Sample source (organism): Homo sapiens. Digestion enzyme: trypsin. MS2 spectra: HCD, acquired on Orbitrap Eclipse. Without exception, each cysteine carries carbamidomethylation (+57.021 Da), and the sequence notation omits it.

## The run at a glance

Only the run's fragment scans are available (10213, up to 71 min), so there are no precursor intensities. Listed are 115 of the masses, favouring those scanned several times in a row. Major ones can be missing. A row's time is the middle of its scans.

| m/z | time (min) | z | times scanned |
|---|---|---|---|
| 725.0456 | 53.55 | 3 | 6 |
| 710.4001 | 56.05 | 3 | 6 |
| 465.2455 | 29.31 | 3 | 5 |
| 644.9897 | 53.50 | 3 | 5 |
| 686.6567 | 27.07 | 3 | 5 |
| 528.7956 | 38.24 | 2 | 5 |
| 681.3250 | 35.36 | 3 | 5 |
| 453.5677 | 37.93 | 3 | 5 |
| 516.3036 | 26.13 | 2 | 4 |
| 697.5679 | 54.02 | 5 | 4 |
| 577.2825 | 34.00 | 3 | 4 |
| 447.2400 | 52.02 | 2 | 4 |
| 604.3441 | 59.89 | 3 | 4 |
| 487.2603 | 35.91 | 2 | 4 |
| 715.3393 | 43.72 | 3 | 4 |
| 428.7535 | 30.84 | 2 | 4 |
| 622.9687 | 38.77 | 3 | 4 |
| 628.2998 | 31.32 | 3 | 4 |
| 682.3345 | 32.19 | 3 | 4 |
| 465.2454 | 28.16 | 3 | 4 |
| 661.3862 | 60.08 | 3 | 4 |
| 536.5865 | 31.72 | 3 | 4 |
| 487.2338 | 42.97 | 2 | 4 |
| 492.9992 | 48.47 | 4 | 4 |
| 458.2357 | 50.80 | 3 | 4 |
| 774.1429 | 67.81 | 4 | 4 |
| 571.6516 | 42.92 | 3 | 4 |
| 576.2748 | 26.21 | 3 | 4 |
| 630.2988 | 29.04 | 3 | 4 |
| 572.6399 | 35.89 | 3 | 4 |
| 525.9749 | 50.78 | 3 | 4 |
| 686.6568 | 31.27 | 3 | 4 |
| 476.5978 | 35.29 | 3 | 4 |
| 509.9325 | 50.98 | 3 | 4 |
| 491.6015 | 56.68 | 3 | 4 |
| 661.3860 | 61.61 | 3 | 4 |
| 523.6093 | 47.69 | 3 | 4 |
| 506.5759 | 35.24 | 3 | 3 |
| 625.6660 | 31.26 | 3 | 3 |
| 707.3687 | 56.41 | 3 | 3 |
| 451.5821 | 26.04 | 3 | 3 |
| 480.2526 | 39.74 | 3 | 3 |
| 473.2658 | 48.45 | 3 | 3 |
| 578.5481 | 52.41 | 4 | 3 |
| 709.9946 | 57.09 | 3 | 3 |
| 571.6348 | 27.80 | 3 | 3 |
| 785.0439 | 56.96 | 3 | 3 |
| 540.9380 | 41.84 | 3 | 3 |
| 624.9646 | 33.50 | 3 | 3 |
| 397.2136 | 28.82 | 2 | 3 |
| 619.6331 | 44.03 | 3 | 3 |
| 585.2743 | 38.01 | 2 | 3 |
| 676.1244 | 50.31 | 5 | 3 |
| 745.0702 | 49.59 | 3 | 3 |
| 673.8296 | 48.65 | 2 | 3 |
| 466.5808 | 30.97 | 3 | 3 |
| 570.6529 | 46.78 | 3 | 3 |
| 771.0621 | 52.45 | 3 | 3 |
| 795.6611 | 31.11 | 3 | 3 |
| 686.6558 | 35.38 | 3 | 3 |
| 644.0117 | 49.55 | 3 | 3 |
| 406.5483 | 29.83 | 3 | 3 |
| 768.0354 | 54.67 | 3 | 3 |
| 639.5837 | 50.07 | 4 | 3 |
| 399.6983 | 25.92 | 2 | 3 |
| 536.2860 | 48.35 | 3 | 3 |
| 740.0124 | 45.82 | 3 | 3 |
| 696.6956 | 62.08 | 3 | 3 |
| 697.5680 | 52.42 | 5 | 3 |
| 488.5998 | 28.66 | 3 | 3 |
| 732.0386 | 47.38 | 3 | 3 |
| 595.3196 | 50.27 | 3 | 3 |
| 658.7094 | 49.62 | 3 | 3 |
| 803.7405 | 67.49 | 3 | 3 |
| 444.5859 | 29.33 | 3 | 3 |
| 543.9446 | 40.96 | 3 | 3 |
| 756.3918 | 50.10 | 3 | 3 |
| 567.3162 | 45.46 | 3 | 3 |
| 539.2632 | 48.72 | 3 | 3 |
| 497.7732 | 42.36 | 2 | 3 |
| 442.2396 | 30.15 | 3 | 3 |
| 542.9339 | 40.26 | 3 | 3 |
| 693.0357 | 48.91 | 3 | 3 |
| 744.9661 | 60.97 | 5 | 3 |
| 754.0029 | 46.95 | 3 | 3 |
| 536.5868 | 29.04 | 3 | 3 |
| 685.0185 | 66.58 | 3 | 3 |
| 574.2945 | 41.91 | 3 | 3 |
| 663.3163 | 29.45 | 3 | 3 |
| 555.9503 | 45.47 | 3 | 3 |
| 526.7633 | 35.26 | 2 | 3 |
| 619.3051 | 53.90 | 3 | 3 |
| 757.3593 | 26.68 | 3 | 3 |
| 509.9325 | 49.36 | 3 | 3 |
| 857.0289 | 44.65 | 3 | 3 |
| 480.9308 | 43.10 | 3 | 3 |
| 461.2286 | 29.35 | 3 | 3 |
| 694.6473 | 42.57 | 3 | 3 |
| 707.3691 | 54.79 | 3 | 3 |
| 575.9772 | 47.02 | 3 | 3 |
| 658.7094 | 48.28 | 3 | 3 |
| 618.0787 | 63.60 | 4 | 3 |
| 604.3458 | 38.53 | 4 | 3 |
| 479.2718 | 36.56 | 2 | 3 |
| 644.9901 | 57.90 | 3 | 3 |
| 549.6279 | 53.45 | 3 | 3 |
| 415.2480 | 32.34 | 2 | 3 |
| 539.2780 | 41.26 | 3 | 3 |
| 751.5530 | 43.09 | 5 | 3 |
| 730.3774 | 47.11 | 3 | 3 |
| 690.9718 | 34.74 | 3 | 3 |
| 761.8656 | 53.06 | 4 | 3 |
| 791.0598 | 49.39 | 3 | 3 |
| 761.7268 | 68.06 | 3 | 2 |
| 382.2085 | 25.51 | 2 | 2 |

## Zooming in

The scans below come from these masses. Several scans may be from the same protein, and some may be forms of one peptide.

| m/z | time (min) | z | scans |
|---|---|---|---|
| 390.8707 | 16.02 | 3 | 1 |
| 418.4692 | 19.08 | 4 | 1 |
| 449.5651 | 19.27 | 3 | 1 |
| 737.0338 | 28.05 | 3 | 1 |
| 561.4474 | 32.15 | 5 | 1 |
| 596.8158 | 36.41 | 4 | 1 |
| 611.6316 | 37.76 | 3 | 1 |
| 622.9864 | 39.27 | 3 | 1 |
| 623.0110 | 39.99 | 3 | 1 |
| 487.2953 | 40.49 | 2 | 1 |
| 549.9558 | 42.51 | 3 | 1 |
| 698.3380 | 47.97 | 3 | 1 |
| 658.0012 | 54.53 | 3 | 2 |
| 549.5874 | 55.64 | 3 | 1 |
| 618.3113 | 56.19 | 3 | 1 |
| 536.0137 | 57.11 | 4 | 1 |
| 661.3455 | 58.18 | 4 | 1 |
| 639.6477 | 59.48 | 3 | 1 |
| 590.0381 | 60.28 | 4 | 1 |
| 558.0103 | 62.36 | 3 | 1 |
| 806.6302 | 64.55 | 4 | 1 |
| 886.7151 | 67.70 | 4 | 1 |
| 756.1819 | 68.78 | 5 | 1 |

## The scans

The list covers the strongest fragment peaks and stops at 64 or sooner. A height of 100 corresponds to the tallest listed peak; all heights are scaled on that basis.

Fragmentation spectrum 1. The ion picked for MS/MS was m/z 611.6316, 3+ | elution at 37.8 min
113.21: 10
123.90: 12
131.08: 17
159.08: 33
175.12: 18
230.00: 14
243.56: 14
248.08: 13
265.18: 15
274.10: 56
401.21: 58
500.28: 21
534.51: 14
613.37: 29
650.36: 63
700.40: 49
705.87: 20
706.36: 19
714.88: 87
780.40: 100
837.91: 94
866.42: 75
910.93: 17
Annotation: 780.40 [y(13)++], 837.91 [y(14)++], 714.88 [y(12)++], 866.42 [y(15)++], 650.36 [y(11)++], 401.21 [y(3)], 274.10 [b(3)], 700.40 [y(6)], 159.08 [b(2)], 613.37 [y(5)], 500.28 [y(4)], 705.87 [y(12)-H2O++], 706.36 [y(12)-NH3++], 175.12 [y(1)], 131.08 [a(2)]
Best candidate: TGDMESQRDLSLVPER 99%

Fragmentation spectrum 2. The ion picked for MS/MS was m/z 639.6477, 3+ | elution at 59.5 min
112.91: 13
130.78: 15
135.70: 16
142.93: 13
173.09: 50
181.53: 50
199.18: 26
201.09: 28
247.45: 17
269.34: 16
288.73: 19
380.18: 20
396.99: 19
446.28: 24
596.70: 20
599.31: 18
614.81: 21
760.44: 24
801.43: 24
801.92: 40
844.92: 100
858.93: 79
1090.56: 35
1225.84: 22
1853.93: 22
Annotation: 858.93 [y(16)++], 173.09 [a(2)], 1090.56 [y(10)], 201.09 [b(2)], 446.28 [y(4)], 801.43 [y(15)++], 760.44 [y(7)]
Best candidate: AEDGGIFHCVASNIASIR 90%

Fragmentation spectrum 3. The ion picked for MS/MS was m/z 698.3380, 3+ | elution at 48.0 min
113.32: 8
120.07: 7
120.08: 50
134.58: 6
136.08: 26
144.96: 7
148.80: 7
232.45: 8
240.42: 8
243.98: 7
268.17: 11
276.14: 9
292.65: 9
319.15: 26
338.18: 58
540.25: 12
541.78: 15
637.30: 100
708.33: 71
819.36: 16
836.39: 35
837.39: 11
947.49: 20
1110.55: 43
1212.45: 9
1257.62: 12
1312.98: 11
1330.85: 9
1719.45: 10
Annotation: 637.30 [y(5)], 708.33 [y(6)], 338.18 [y(2)], 120.08 [immonium F], 1110.55 [b(10)], 836.39 [y(7)], 136.08 [immonium Y], 319.15 [y(5)++], 947.49 [b(9)], 819.36 [y(7)-NH3], 1257.62 [b(11)], 540.25 [y(4)], 268.17 [b(3)], 276.14 [internal FQ]
Best candidate: GPLVKYSSDYFQAPSDYR 90%

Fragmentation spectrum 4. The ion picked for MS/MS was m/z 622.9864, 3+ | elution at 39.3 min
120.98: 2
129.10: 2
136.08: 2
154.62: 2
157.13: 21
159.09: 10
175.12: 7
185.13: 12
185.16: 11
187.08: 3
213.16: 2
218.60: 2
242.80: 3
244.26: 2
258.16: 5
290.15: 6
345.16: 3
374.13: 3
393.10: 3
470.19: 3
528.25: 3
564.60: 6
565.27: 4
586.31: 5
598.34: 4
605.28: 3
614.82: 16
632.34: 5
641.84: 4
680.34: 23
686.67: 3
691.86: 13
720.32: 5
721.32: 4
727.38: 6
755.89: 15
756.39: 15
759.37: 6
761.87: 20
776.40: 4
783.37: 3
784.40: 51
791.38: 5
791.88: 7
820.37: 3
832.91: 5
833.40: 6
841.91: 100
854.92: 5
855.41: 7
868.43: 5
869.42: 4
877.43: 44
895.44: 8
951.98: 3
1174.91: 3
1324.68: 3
Annotation: 841.91 [y(15)++], 784.40 [y(14)++], 877.43 [y(16)++], 157.13 [a(2)], 756.39 [y(13)++ 13C], 755.89 [y(13)++], 691.86 [b(14)++], 185.13 [b(2)], 175.12 [y(1)], 727.38 [y(5)], 833.40 [y(15)-NH3++], 868.43 [y(16)-H2O++], 832.91 [y(15)-H2O++], 632.34 [y(10)-H2O++], 598.34 [y(4)], 136.08 [immonium Y]
Best candidate: LADGGATNQGRVEIFYR 99%

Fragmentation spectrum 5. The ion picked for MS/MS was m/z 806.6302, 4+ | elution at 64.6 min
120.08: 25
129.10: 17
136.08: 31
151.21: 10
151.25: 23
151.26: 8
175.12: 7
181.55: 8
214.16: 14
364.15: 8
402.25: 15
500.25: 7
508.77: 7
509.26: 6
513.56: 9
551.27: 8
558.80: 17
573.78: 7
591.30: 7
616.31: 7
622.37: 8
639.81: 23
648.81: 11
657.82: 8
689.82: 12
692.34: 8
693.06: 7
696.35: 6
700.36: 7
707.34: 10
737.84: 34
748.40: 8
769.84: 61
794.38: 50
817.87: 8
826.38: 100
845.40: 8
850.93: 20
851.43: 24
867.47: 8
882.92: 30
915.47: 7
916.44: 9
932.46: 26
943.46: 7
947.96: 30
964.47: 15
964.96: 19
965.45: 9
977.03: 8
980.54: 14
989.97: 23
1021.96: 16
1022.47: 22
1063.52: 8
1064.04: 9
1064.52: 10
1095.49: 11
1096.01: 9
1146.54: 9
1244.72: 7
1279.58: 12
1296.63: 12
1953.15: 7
Annotation: 826.38 [y(13)++], 769.84 [y(12)++], 794.38 [y(13)-CH4SO++], 737.84 [y(12)-CH4SO++], 136.08 [immonium Y], 882.92 [y(14)++], 932.46 [y(15)-CH4SO++], 120.08 [immonium F], 851.43 [y(14)-CH4SO++ 13C], 989.97 [y(16)-CH4SO++], 639.81 [b(11)-H2O++], 1022.47 [y(16)++ 13C], 850.93 [y(14)-CH4SO++], 558.80 [y(9)++], 1021.96 [y(16)++], 402.25 [y(3)], 964.47 [y(15)++], 214.16 [a(2)], 689.82 [y(11)++], 1296.63 [b(11)], 1279.58 [b(11)-NH3], 648.81 [b(11)++], 1095.49 [y(17)++], 916.44 [b(8)-NH3], 513.56 [y(12)+++], 817.87 [y(13)-NH3++], 845.40 [b(7)-NH3], 364.15 [internal TFD], 551.27 [y(13)+++], 500.25 [y(4)-NH3], 616.31 [y(10)++], 175.12 [y(1)], 508.77 [b(9)-H2O++], 591.30 [b(10)++], 915.47 [b(8)-H2O], 509.26 [b(9)-NH3++]
Best candidate: QITKEDFATFDYILCM[Oxidation]DESNLRDLNR 90%

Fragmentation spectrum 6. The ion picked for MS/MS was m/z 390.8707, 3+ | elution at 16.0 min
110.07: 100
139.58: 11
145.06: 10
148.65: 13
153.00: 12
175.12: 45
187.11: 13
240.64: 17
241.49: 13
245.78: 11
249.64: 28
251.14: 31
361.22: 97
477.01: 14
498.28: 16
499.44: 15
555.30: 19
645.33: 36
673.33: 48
Annotation: 110.07 [immonium H], 361.22 [y(3)], 673.33 [b(7)], 175.12 [y(1)], 645.33 [a(7)], 249.64 [y(4)++], 555.30 [y(5)], 240.64 [y(4)-H2O++], 498.28 [y(4)], 145.06 [b(2)]
Best candidate: SGREVSGHSVR 99%

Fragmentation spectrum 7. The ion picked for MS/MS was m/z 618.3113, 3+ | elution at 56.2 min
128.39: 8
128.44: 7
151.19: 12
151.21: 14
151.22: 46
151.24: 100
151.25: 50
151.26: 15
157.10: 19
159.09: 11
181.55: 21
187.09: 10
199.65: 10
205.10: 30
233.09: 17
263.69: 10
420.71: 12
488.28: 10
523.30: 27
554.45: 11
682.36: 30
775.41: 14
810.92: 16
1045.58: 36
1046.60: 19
Annotation: 1045.58 [y(9)], 682.36 [y(12)++], 205.10 [a(2)], 523.30 [y(9)++], 233.09 [b(2)], 810.92 [y(14)++], 775.41 [y(13)++], 159.09 [immonium W]
Best candidate: TMAWGNFPAEKGQLFR 90%

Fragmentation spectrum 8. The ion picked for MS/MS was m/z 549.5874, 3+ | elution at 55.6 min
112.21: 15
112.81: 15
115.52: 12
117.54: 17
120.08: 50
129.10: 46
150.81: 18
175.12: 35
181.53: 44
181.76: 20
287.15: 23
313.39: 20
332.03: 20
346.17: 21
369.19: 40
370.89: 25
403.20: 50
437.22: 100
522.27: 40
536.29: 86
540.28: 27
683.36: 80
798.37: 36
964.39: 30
Annotation: 437.22 [y(3)], 536.29 [y(4)], 683.36 [y(5)], 120.08 [immonium F], 798.37 [y(6)], 175.12 [y(1)], 964.39 [b(9)]
Best candidate: AAMKMANMDFVFDR 90%

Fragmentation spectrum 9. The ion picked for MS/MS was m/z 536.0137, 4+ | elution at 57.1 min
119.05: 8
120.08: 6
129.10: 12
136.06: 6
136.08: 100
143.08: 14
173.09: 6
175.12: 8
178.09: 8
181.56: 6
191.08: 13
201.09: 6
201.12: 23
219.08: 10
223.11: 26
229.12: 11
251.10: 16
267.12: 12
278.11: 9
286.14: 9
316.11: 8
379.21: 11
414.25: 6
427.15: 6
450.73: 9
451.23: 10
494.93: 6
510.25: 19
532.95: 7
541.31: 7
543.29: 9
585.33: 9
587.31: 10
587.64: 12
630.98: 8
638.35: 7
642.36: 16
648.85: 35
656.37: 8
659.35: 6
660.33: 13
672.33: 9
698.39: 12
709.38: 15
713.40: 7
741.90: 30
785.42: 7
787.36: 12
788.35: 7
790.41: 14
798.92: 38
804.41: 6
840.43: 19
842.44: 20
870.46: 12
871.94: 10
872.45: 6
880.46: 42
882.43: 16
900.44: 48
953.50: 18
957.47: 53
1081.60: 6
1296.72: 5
Annotation: 136.08 [immonium Y], 880.46 [y(15)++], 798.92 [y(14)++], 648.85 [y(11)++], 741.90 [y(13)++], 223.11 [a(2)], 510.25 [y(4)], 840.43 [y(7)], 953.50 [y(8)], 251.10 [b(2)], 709.38 [y(6)], 790.41 [y(14)-NH3++], 191.08 [internal SM-CO], 698.39 [y(12)++], 587.64 [y(15)+++ 13C], 379.21 [y(3)], 871.94 [y(15)-NH3++], 587.31 [y(15)+++], 219.08 [internal SM], 278.11 [internal YN], 175.12 [y(1)], 630.98 [y(16)+++], 532.95 [y(14)+++], 541.31 [y(9)++], 638.35 [y(5)], 1081.60 [y(9)], 120.08 [immonium F], 494.93 [y(13)+++]
Best candidate: YSMYNSVSQKLMAKMGFR 99%

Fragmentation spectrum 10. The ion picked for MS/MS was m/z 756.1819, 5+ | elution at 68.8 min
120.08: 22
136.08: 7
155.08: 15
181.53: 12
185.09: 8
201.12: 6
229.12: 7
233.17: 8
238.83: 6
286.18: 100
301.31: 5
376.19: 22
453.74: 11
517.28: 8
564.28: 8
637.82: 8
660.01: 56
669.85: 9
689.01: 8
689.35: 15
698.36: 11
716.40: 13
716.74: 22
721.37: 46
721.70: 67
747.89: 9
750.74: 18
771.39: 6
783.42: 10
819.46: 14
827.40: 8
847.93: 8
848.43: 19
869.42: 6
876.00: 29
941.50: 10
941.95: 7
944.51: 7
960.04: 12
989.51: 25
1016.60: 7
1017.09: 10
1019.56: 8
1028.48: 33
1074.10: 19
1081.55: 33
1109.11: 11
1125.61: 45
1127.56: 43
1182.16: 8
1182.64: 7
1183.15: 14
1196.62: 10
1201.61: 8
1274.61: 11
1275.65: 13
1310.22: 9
Annotation: 721.70 [y(20)+++ 13C], 660.01 [y(18)+++], 721.37 [y(20)+++], 1127.56 [b(12)], 1081.55 [y(20)++], 1028.48 [b(11)], 989.51 [y(18)++], 376.19 [internal FLD], 120.08 [immonium F], 689.35 [y(13)-H2O++], 1274.61 [b(13)], 698.36 [y(13)++], 783.42 [y(15)++], 747.89 [y(14)++], 669.85 [y(12)++], 517.28 [y(5)], 847.93 [y(16)++], 689.01 [y(19)+++], 564.28 [b(12)++], 637.82 [b(13)++], 1201.61 [y(11)], 944.51 [y(9)], 771.39 [b(8)]
Best candidate: SGFGVSHVADAVFLDIPSPWEAVGHAWDALKVEGGR 90%

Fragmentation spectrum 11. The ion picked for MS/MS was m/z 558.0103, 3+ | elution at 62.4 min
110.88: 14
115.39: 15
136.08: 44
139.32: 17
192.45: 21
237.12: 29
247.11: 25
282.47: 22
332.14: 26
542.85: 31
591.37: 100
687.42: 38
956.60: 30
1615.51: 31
Annotation: 591.37 [y(11)++], 136.08 [immonium Y], 687.42 [y(6)], 542.85 [y(10)++], 956.60 [y(9)], 237.12 [a(2)], 247.11 [b(2)-H2O]
Best candidate: YTLLPKGVLQITGLR 90%

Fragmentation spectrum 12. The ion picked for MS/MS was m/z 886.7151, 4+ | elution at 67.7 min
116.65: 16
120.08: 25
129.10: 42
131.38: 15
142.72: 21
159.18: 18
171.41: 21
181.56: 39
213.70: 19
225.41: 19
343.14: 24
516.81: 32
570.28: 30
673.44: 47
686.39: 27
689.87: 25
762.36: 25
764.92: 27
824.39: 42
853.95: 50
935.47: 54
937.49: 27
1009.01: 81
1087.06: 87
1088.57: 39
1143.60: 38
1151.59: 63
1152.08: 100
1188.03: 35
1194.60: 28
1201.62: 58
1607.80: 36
Annotation: 1087.06 [y(18)++], 1009.01 [y(16)++], 1151.59 [y(19)++], 935.47 [y(15)++], 853.95 [y(14)++], 673.44 [b(6)], 824.39 [y(6)], 1607.80 [y(13)], 570.28 [internal PNMQV], 1194.60 [y(9)], 686.39 [b(12)++], 937.49 [y(7)], 689.87 [y(11)++], 120.08 [immonium F]
Best candidate: IKKGFVPNMQVEGVFYVNDALEKLMFEELR 90%

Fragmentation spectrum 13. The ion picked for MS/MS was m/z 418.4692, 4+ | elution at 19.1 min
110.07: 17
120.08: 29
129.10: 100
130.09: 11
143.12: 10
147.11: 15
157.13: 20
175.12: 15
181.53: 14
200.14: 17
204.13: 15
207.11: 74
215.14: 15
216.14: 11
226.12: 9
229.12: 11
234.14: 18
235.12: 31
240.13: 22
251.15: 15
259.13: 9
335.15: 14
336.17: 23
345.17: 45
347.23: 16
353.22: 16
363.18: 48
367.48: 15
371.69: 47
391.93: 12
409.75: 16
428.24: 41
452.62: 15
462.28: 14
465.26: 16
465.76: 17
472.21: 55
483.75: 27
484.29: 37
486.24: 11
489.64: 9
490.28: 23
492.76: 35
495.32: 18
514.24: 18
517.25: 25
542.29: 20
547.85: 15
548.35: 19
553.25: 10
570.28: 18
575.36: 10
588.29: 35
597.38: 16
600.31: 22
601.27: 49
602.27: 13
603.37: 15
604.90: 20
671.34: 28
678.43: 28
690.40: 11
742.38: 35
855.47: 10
Annotation: 472.21 [y(3)], 363.18 [b(3)], 371.69 [y(6)++], 345.17 [b(3)-H2O], 428.24 [y(7)++], 588.29 [b(6)], 492.76 [y(8)++], 742.38 [y(6)], 235.12 [b(2)], 671.34 [y(5)], 483.75 [y(8)-H2O++], 517.25 [b(5)], 336.17 [y(5)++], 600.31 [y(4)], 542.29 [y(9)++], 570.28 [b(6)-H2O], 110.07 [immonium H], 200.14 [internal AK], 175.12 [y(1)], 335.15 [y(2)], 229.12 [internal VE], 855.47 [y(7)], 259.13 [b(5)++], 226.12 [internal PQ]
Best candidate: HPQPGAVELAAKHCR 99%

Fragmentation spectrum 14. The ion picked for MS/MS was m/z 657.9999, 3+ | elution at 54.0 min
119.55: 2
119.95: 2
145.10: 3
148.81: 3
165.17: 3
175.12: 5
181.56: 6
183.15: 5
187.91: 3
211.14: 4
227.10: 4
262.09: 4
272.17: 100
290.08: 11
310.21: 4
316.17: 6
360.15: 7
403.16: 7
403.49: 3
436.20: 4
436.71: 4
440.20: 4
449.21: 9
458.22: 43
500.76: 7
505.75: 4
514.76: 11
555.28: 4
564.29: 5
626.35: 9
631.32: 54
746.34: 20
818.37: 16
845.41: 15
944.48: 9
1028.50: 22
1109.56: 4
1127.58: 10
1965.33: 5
Annotation: 272.17 [y(2)], 631.32 [y(5)], 458.22 [b(8)++], 1028.50 [b(9)], 746.34 [y(6)], 818.37 [b(7)], 845.41 [y(7)], 290.08 [b(2)], 514.76 [b(9)++], 1127.58 [b(10)], 449.21 [b(8)-H2O++], 944.48 [y(8)], 360.15 [internal DPF], 403.16 [b(3)], 316.17 [y(5)++], 564.29 [b(10)++], 183.15 [internal PI-CO], 175.12 [y(1)], 555.28 [b(10)-H2O++], 505.75 [b(9)-H2O++], 227.10 [internal EP], 211.14 [internal PI], 1109.56 [b(10)-H2O], 262.09 [a(2)]
Best candidate: CEIKGTEPIVVDPFDPR 99%

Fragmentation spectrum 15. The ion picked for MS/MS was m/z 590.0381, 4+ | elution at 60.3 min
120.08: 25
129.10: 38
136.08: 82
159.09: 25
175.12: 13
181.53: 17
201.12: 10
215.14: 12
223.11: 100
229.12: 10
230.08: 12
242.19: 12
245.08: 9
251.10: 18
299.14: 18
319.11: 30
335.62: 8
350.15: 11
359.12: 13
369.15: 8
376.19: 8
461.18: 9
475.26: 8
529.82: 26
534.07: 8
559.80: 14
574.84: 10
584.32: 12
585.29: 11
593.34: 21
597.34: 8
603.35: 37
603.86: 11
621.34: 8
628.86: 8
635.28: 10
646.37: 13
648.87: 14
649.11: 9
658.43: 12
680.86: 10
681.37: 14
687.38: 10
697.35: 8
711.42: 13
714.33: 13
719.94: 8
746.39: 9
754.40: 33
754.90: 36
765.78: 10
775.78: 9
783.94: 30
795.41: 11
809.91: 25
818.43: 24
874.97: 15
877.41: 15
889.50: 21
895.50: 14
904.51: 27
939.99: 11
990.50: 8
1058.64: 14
Annotation: 223.11 [a(2)], 136.08 [immonium Y], 754.90 [y(11)++ 13C], 754.40 [y(11)++], 120.08 [immonium F], 159.09 [immonium W], 809.91 [y(12)-NH3++], 818.43 [y(12)++], 251.10 [b(2)], 877.41 [y(6)], 874.97 [y(13)++], 681.37 [y(10)++ 13C], 559.80 [y(8)++], 359.12 [internal NDE], 175.12 [y(1)], 680.86 [y(10)++], 635.28 [y(4)], 990.50 [y(7)]
Best candidate: SYNDELQFLEKINKNCWR 99%

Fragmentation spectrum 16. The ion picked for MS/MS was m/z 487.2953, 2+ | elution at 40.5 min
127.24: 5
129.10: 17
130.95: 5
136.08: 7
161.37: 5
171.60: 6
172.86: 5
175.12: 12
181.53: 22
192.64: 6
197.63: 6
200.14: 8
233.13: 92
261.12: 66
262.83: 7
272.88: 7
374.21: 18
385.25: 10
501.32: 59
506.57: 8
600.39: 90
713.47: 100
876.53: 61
Annotation: 713.47 [y(7)], 233.13 [a(2)], 600.39 [y(6)], 261.12 [b(2)], 876.53 [y(8)], 501.32 [y(5)], 374.21 [b(3)], 175.12 [y(1)], 136.08 [immonium Y]
Best candidate: PYIVGAVVR 99%

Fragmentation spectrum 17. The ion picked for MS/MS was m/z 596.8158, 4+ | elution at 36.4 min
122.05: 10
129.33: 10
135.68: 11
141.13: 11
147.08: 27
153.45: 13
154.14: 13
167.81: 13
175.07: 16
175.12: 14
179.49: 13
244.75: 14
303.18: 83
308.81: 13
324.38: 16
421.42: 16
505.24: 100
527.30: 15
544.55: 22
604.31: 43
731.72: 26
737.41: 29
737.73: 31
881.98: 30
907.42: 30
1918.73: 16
Annotation: 505.24 [y(4)], 303.18 [y(2)], 604.31 [y(5)], 907.42 [y(8)], 881.98 [b(17)-H2O++], 737.41 [y(20)+++], 147.08 [a(2)], 175.07 [b(2)], 175.12 [y(1)]
Best candidate: SSPTDKHTLVKGIIDSTVSDQR 90%

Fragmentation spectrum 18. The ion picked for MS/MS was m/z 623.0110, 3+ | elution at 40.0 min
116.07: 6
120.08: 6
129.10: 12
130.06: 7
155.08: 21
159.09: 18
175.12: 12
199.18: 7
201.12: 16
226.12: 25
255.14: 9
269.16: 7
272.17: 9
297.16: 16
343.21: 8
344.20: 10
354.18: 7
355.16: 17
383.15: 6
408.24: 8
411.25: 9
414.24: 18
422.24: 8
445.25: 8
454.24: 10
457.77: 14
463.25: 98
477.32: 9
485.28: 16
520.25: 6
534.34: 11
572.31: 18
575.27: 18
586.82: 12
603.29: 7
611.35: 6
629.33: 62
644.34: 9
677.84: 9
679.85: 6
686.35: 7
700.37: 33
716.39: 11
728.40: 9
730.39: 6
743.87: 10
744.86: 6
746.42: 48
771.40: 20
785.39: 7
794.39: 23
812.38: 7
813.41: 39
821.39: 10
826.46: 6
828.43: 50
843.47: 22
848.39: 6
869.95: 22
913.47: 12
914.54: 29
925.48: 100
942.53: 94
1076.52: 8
Annotation: 925.48 [y(11)], 463.25 [y(11)++], 942.53 [b(9)], 629.33 [y(7)], 828.43 [y(10)], 746.42 [b(7)], 700.37 [y(8)], 914.54 [a(9)], 226.12 [internal PGA], 843.47 [b(8)], 155.08 [internal GP], 771.40 [y(9)], 414.24 [y(4)], 572.31 [y(6)], 485.28 [y(5)], 297.16 [internal PGAA], 175.12 [y(1)], 534.34 [b(5)], 454.24 [y(11)-H2O++], 255.14 [y(2)-NH3], 477.32 [b(4)], 272.17 [y(2)], 728.40 [b(7)-H2O], 422.24 [b(8)++], 343.21 [y(3)], 354.18 [internal PGAAG], 199.18 [a(2)]
Best candidate: LLLHGPDPVPGAAGSAAAPR 99%

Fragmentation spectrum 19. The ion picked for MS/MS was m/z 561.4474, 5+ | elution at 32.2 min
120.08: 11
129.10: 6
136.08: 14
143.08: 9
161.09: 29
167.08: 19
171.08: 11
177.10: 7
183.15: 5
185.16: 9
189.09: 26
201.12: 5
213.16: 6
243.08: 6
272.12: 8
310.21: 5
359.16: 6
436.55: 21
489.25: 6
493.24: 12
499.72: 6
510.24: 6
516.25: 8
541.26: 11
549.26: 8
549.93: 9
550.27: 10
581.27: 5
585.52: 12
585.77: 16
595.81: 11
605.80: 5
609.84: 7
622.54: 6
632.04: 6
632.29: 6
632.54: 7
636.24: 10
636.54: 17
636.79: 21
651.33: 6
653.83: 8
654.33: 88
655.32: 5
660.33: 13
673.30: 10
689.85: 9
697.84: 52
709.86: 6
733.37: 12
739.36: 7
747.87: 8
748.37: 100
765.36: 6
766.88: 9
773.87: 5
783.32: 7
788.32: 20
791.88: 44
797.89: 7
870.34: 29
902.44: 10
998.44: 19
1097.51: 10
Annotation: 136.08 [immonium Y], 733.37 [y(11)++], 120.08 [immonium F], 689.85 [y(10)++], 797.89 [y(12)++], 609.84 [y(9)++], 489.25 [y(11)+++], 243.08 [b(2)-H2O]
Best candidate: EMGFGHYEEEESCWEKQKSEKR 60%

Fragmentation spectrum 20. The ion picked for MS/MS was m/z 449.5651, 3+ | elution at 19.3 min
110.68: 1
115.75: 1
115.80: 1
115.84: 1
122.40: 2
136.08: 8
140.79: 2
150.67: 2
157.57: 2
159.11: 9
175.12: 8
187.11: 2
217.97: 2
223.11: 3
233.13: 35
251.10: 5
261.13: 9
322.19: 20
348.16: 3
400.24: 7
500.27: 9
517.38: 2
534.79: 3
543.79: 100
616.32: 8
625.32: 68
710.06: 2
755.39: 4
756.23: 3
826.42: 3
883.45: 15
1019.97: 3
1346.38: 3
Annotation: 543.79 [y(10)++], 625.32 [y(11)++], 233.13 [a(2)], 322.19 [y(5)++], 883.45 [y(8)-NH3], 500.27 [y(9)++], 159.11 [internal SV-CO], 261.13 [b(2)], 616.32 [y(11)-H2O++], 136.08 [immonium Y], 175.12 [y(1)], 400.24 [y(3)], 251.10 [internal YS], 755.39 [y(6)-NH3], 348.16 [b(3)], 223.11 [internal YS-CO], 826.42 [y(7)-NH3], 187.11 [internal SV]
Best candidate: PYSVGAESRPQR 99%

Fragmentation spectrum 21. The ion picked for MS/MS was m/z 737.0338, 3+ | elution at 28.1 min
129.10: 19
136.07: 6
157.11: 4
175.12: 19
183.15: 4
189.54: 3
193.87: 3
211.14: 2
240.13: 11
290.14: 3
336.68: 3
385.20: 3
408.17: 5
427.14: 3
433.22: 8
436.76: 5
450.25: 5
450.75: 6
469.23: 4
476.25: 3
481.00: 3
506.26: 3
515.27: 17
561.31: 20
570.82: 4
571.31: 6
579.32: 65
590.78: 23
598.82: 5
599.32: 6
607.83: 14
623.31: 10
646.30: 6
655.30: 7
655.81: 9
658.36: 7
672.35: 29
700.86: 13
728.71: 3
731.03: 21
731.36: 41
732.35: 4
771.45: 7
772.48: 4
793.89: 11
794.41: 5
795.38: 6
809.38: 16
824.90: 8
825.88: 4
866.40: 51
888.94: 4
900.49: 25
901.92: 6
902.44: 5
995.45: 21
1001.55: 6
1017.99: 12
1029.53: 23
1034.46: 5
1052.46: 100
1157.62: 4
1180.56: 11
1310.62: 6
Annotation: 1052.46 [y(10)], 579.32 [b(9)++], 866.40 [y(8)], 731.36 [precursor-NH3+++], 672.35 [b(11)++], 900.49 [b(7)], 590.78 [y(11)++], 1029.53 [b(8)], 995.45 [y(9)], 731.03 [precursor-H2O+++], 561.31 [b(4)], 175.12 [y(1)], 515.27 [b(8)++], 809.38 [y(7)], 607.83 [b(10)++], 700.86 [b(12)++], 1017.99 [b(18)++], 793.89 [b(14)++], 1180.56 [y(11)], 623.31 [y(5)], 655.81 [y(12)++ 13C], 824.90 [y(15)++], 433.22 [b(3)], 771.45 [b(6)], 655.30 [y(12)++], 658.36 [b(5)], 1001.55 [a(8)], 646.30 [y(12)-H2O++], 450.75 [b(7)++], 599.32 [b(10)-NH3++], 598.82 [b(10)-H2O++], 902.44 [b(16)-NH3++], 1034.46 [y(10)-H2O], 888.94 [y(16)++], 183.15 [internal PL-CO], 570.82 [b(9)-NH3++], 1157.62 [b(9)], 469.23 [internal PLEE], 157.11 [y(1)-H2O], 476.25 [y(4)], 290.14 [y(2)], 506.26 [b(8)-H2O++], 211.14 [internal PL]
Best candidate: RFEKPLEEKGEGGEFSVDR 90%

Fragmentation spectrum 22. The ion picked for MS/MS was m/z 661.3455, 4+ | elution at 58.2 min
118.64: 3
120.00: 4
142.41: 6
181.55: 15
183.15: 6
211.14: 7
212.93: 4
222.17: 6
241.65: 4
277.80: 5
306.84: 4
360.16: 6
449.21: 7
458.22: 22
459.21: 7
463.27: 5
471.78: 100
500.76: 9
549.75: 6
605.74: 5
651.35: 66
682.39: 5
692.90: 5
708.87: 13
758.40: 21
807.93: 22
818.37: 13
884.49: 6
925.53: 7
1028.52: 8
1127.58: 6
Against scan 14, this peptide measures about 670.38 Da heavier. Recurring here: that scan's b(7), b(8)++, b(9) and b(10). Moved by the same mass, divided by the ion's charge: scan 14's y(5)++ to 651.35 (y(12)++ here).
Annotation: 471.78 [y(9)++], 651.35 [y(12)++], 458.22 [b(8)++], 807.93 [y(15)++], 758.40 [y(14)++], 708.87 [y(13)++], 818.37 [b(7)], 1028.52 [b(9)], 211.14 [internal PI], 449.21 [b(8)-H2O++], 1127.58 [b(10)], 183.15 [internal PI-CO], 360.16 [internal DPF]
Best candidate: CEIKGTEPIVVDPFDPRGSGSLLR 90%

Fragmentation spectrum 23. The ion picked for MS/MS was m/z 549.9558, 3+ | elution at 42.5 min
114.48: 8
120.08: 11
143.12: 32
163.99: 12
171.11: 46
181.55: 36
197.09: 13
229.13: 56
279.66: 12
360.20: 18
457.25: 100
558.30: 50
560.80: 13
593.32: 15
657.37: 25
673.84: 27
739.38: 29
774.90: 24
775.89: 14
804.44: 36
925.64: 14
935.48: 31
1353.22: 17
Annotation: 457.25 [y(5)], 229.13 [y(5)++], 558.30 [y(6)], 171.11 [b(2)], 804.44 [y(8)], 143.12 [a(2)], 935.48 [y(9)], 739.38 [y(14)++], 673.84 [y(13)-H2O++], 657.37 [y(7)], 774.90 [y(15)++], 360.20 [y(4)], 560.80 [y(11)++], 279.66 [y(6)++], 120.08 [immonium F]
Best candidate: VALEDGKMFVTPGAGR 99%

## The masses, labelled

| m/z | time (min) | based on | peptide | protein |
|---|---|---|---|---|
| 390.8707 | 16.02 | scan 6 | SGREVSGHSVR | SLTM |
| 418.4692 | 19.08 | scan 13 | HPQPGAVELAAKHCR | CAD |
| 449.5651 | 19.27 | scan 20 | PYSVGAESRPQR | CBL |
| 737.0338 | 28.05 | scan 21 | RFEKPLEEKGEGGEFSVDR | - |
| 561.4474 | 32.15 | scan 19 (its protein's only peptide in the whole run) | EMGFGHYEEEESCWEKQKSEKR (uncertain) | PPIL4, if the peptide is right (rests on one peptide) |
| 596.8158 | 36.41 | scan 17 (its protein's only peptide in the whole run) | SSPTDKHTLVKGIIDSTVSDQR | ATP2B1 (rests on one peptide) |
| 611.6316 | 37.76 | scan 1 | TGDMESQRDLSLVPER | TBCC |
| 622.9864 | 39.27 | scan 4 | LADGGATNQGRVEIFYR | LGALS3BP |
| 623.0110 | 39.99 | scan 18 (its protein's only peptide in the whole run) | LLLHGPDPVPGAAGSAAAPR | OTUD1 (rests on one peptide) |
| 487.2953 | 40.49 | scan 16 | PYIVGAVVR | LRRC47 |
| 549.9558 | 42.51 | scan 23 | VALEDGKMFVTPGAGR | DPYSL4 |
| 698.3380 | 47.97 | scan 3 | GPLVKYSSDYFQAPSDYR | LGALS3BP |
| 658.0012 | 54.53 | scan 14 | CEIKGTEPIVVDPFDPR | CBL |
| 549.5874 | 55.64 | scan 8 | AAMKMANMDFVFDR | CMTR1 |
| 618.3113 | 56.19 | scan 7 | TMAWGNFPAEKGQLFR | CRTC2 |
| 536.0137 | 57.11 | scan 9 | YSMYNSVSQKLMAKMGFR | CMTR1 |
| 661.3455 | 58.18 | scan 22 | CEIKGTEPIVVDPFDPRGSGSLLR | CBL |
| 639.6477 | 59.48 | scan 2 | AEDGGIFHCVASNIASIR | IGDCC3 |
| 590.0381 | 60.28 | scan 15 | SYNDELQFLEKINKNCWR | RTCB |
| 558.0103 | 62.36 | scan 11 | YTLLPKGVLQITGLR | IGDCC3 |
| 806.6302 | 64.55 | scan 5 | QITKEDFATFDYILCM[Oxidation]DESNLRDLNR | ACP1 |
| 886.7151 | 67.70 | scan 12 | IKKGFVPNMQVEGVFYVNDALEKLMFEELR | RTCB |
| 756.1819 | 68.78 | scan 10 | SGFGVSHVADAVFLDIPSPWEAVGHAWDALKVEGGR | TRMT61A |

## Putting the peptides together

- Scans 2 and 11: 2 peptides of Immunoglobulin superfamily DCC subclass member 3 (IGDCC3, Q8IVU1). These scans cover residues 186-218 of its 814 residues.
- Scans 3 and 4: 2 peptides of Galectin-3-binding protein (LGALS3BP, Q08380). These scans cover residues 26-42 and 437-454 of its 585 residues.
- Scans 8 and 9: 2 peptides of Cap-specific mRNA (nucleoside-2'-O-)-methyltransferase 1 (CMTR1, Q8N1G2). These scans cover residues 84-101 and 236-249 of its 835 residues.
- Scans 12 and 15: 2 peptides of RNA-splicing ligase RtcB homolog (RTCB, Q9Y3I0). These scans cover residues 4-51 of its 505 residues.
- Scans 14, 20 and 22: 3 peptides of E3 ubiquitin-protein ligase CBL (CBL, P22681). These scans cover residues 421-444 and 551-562 of its 906 residues.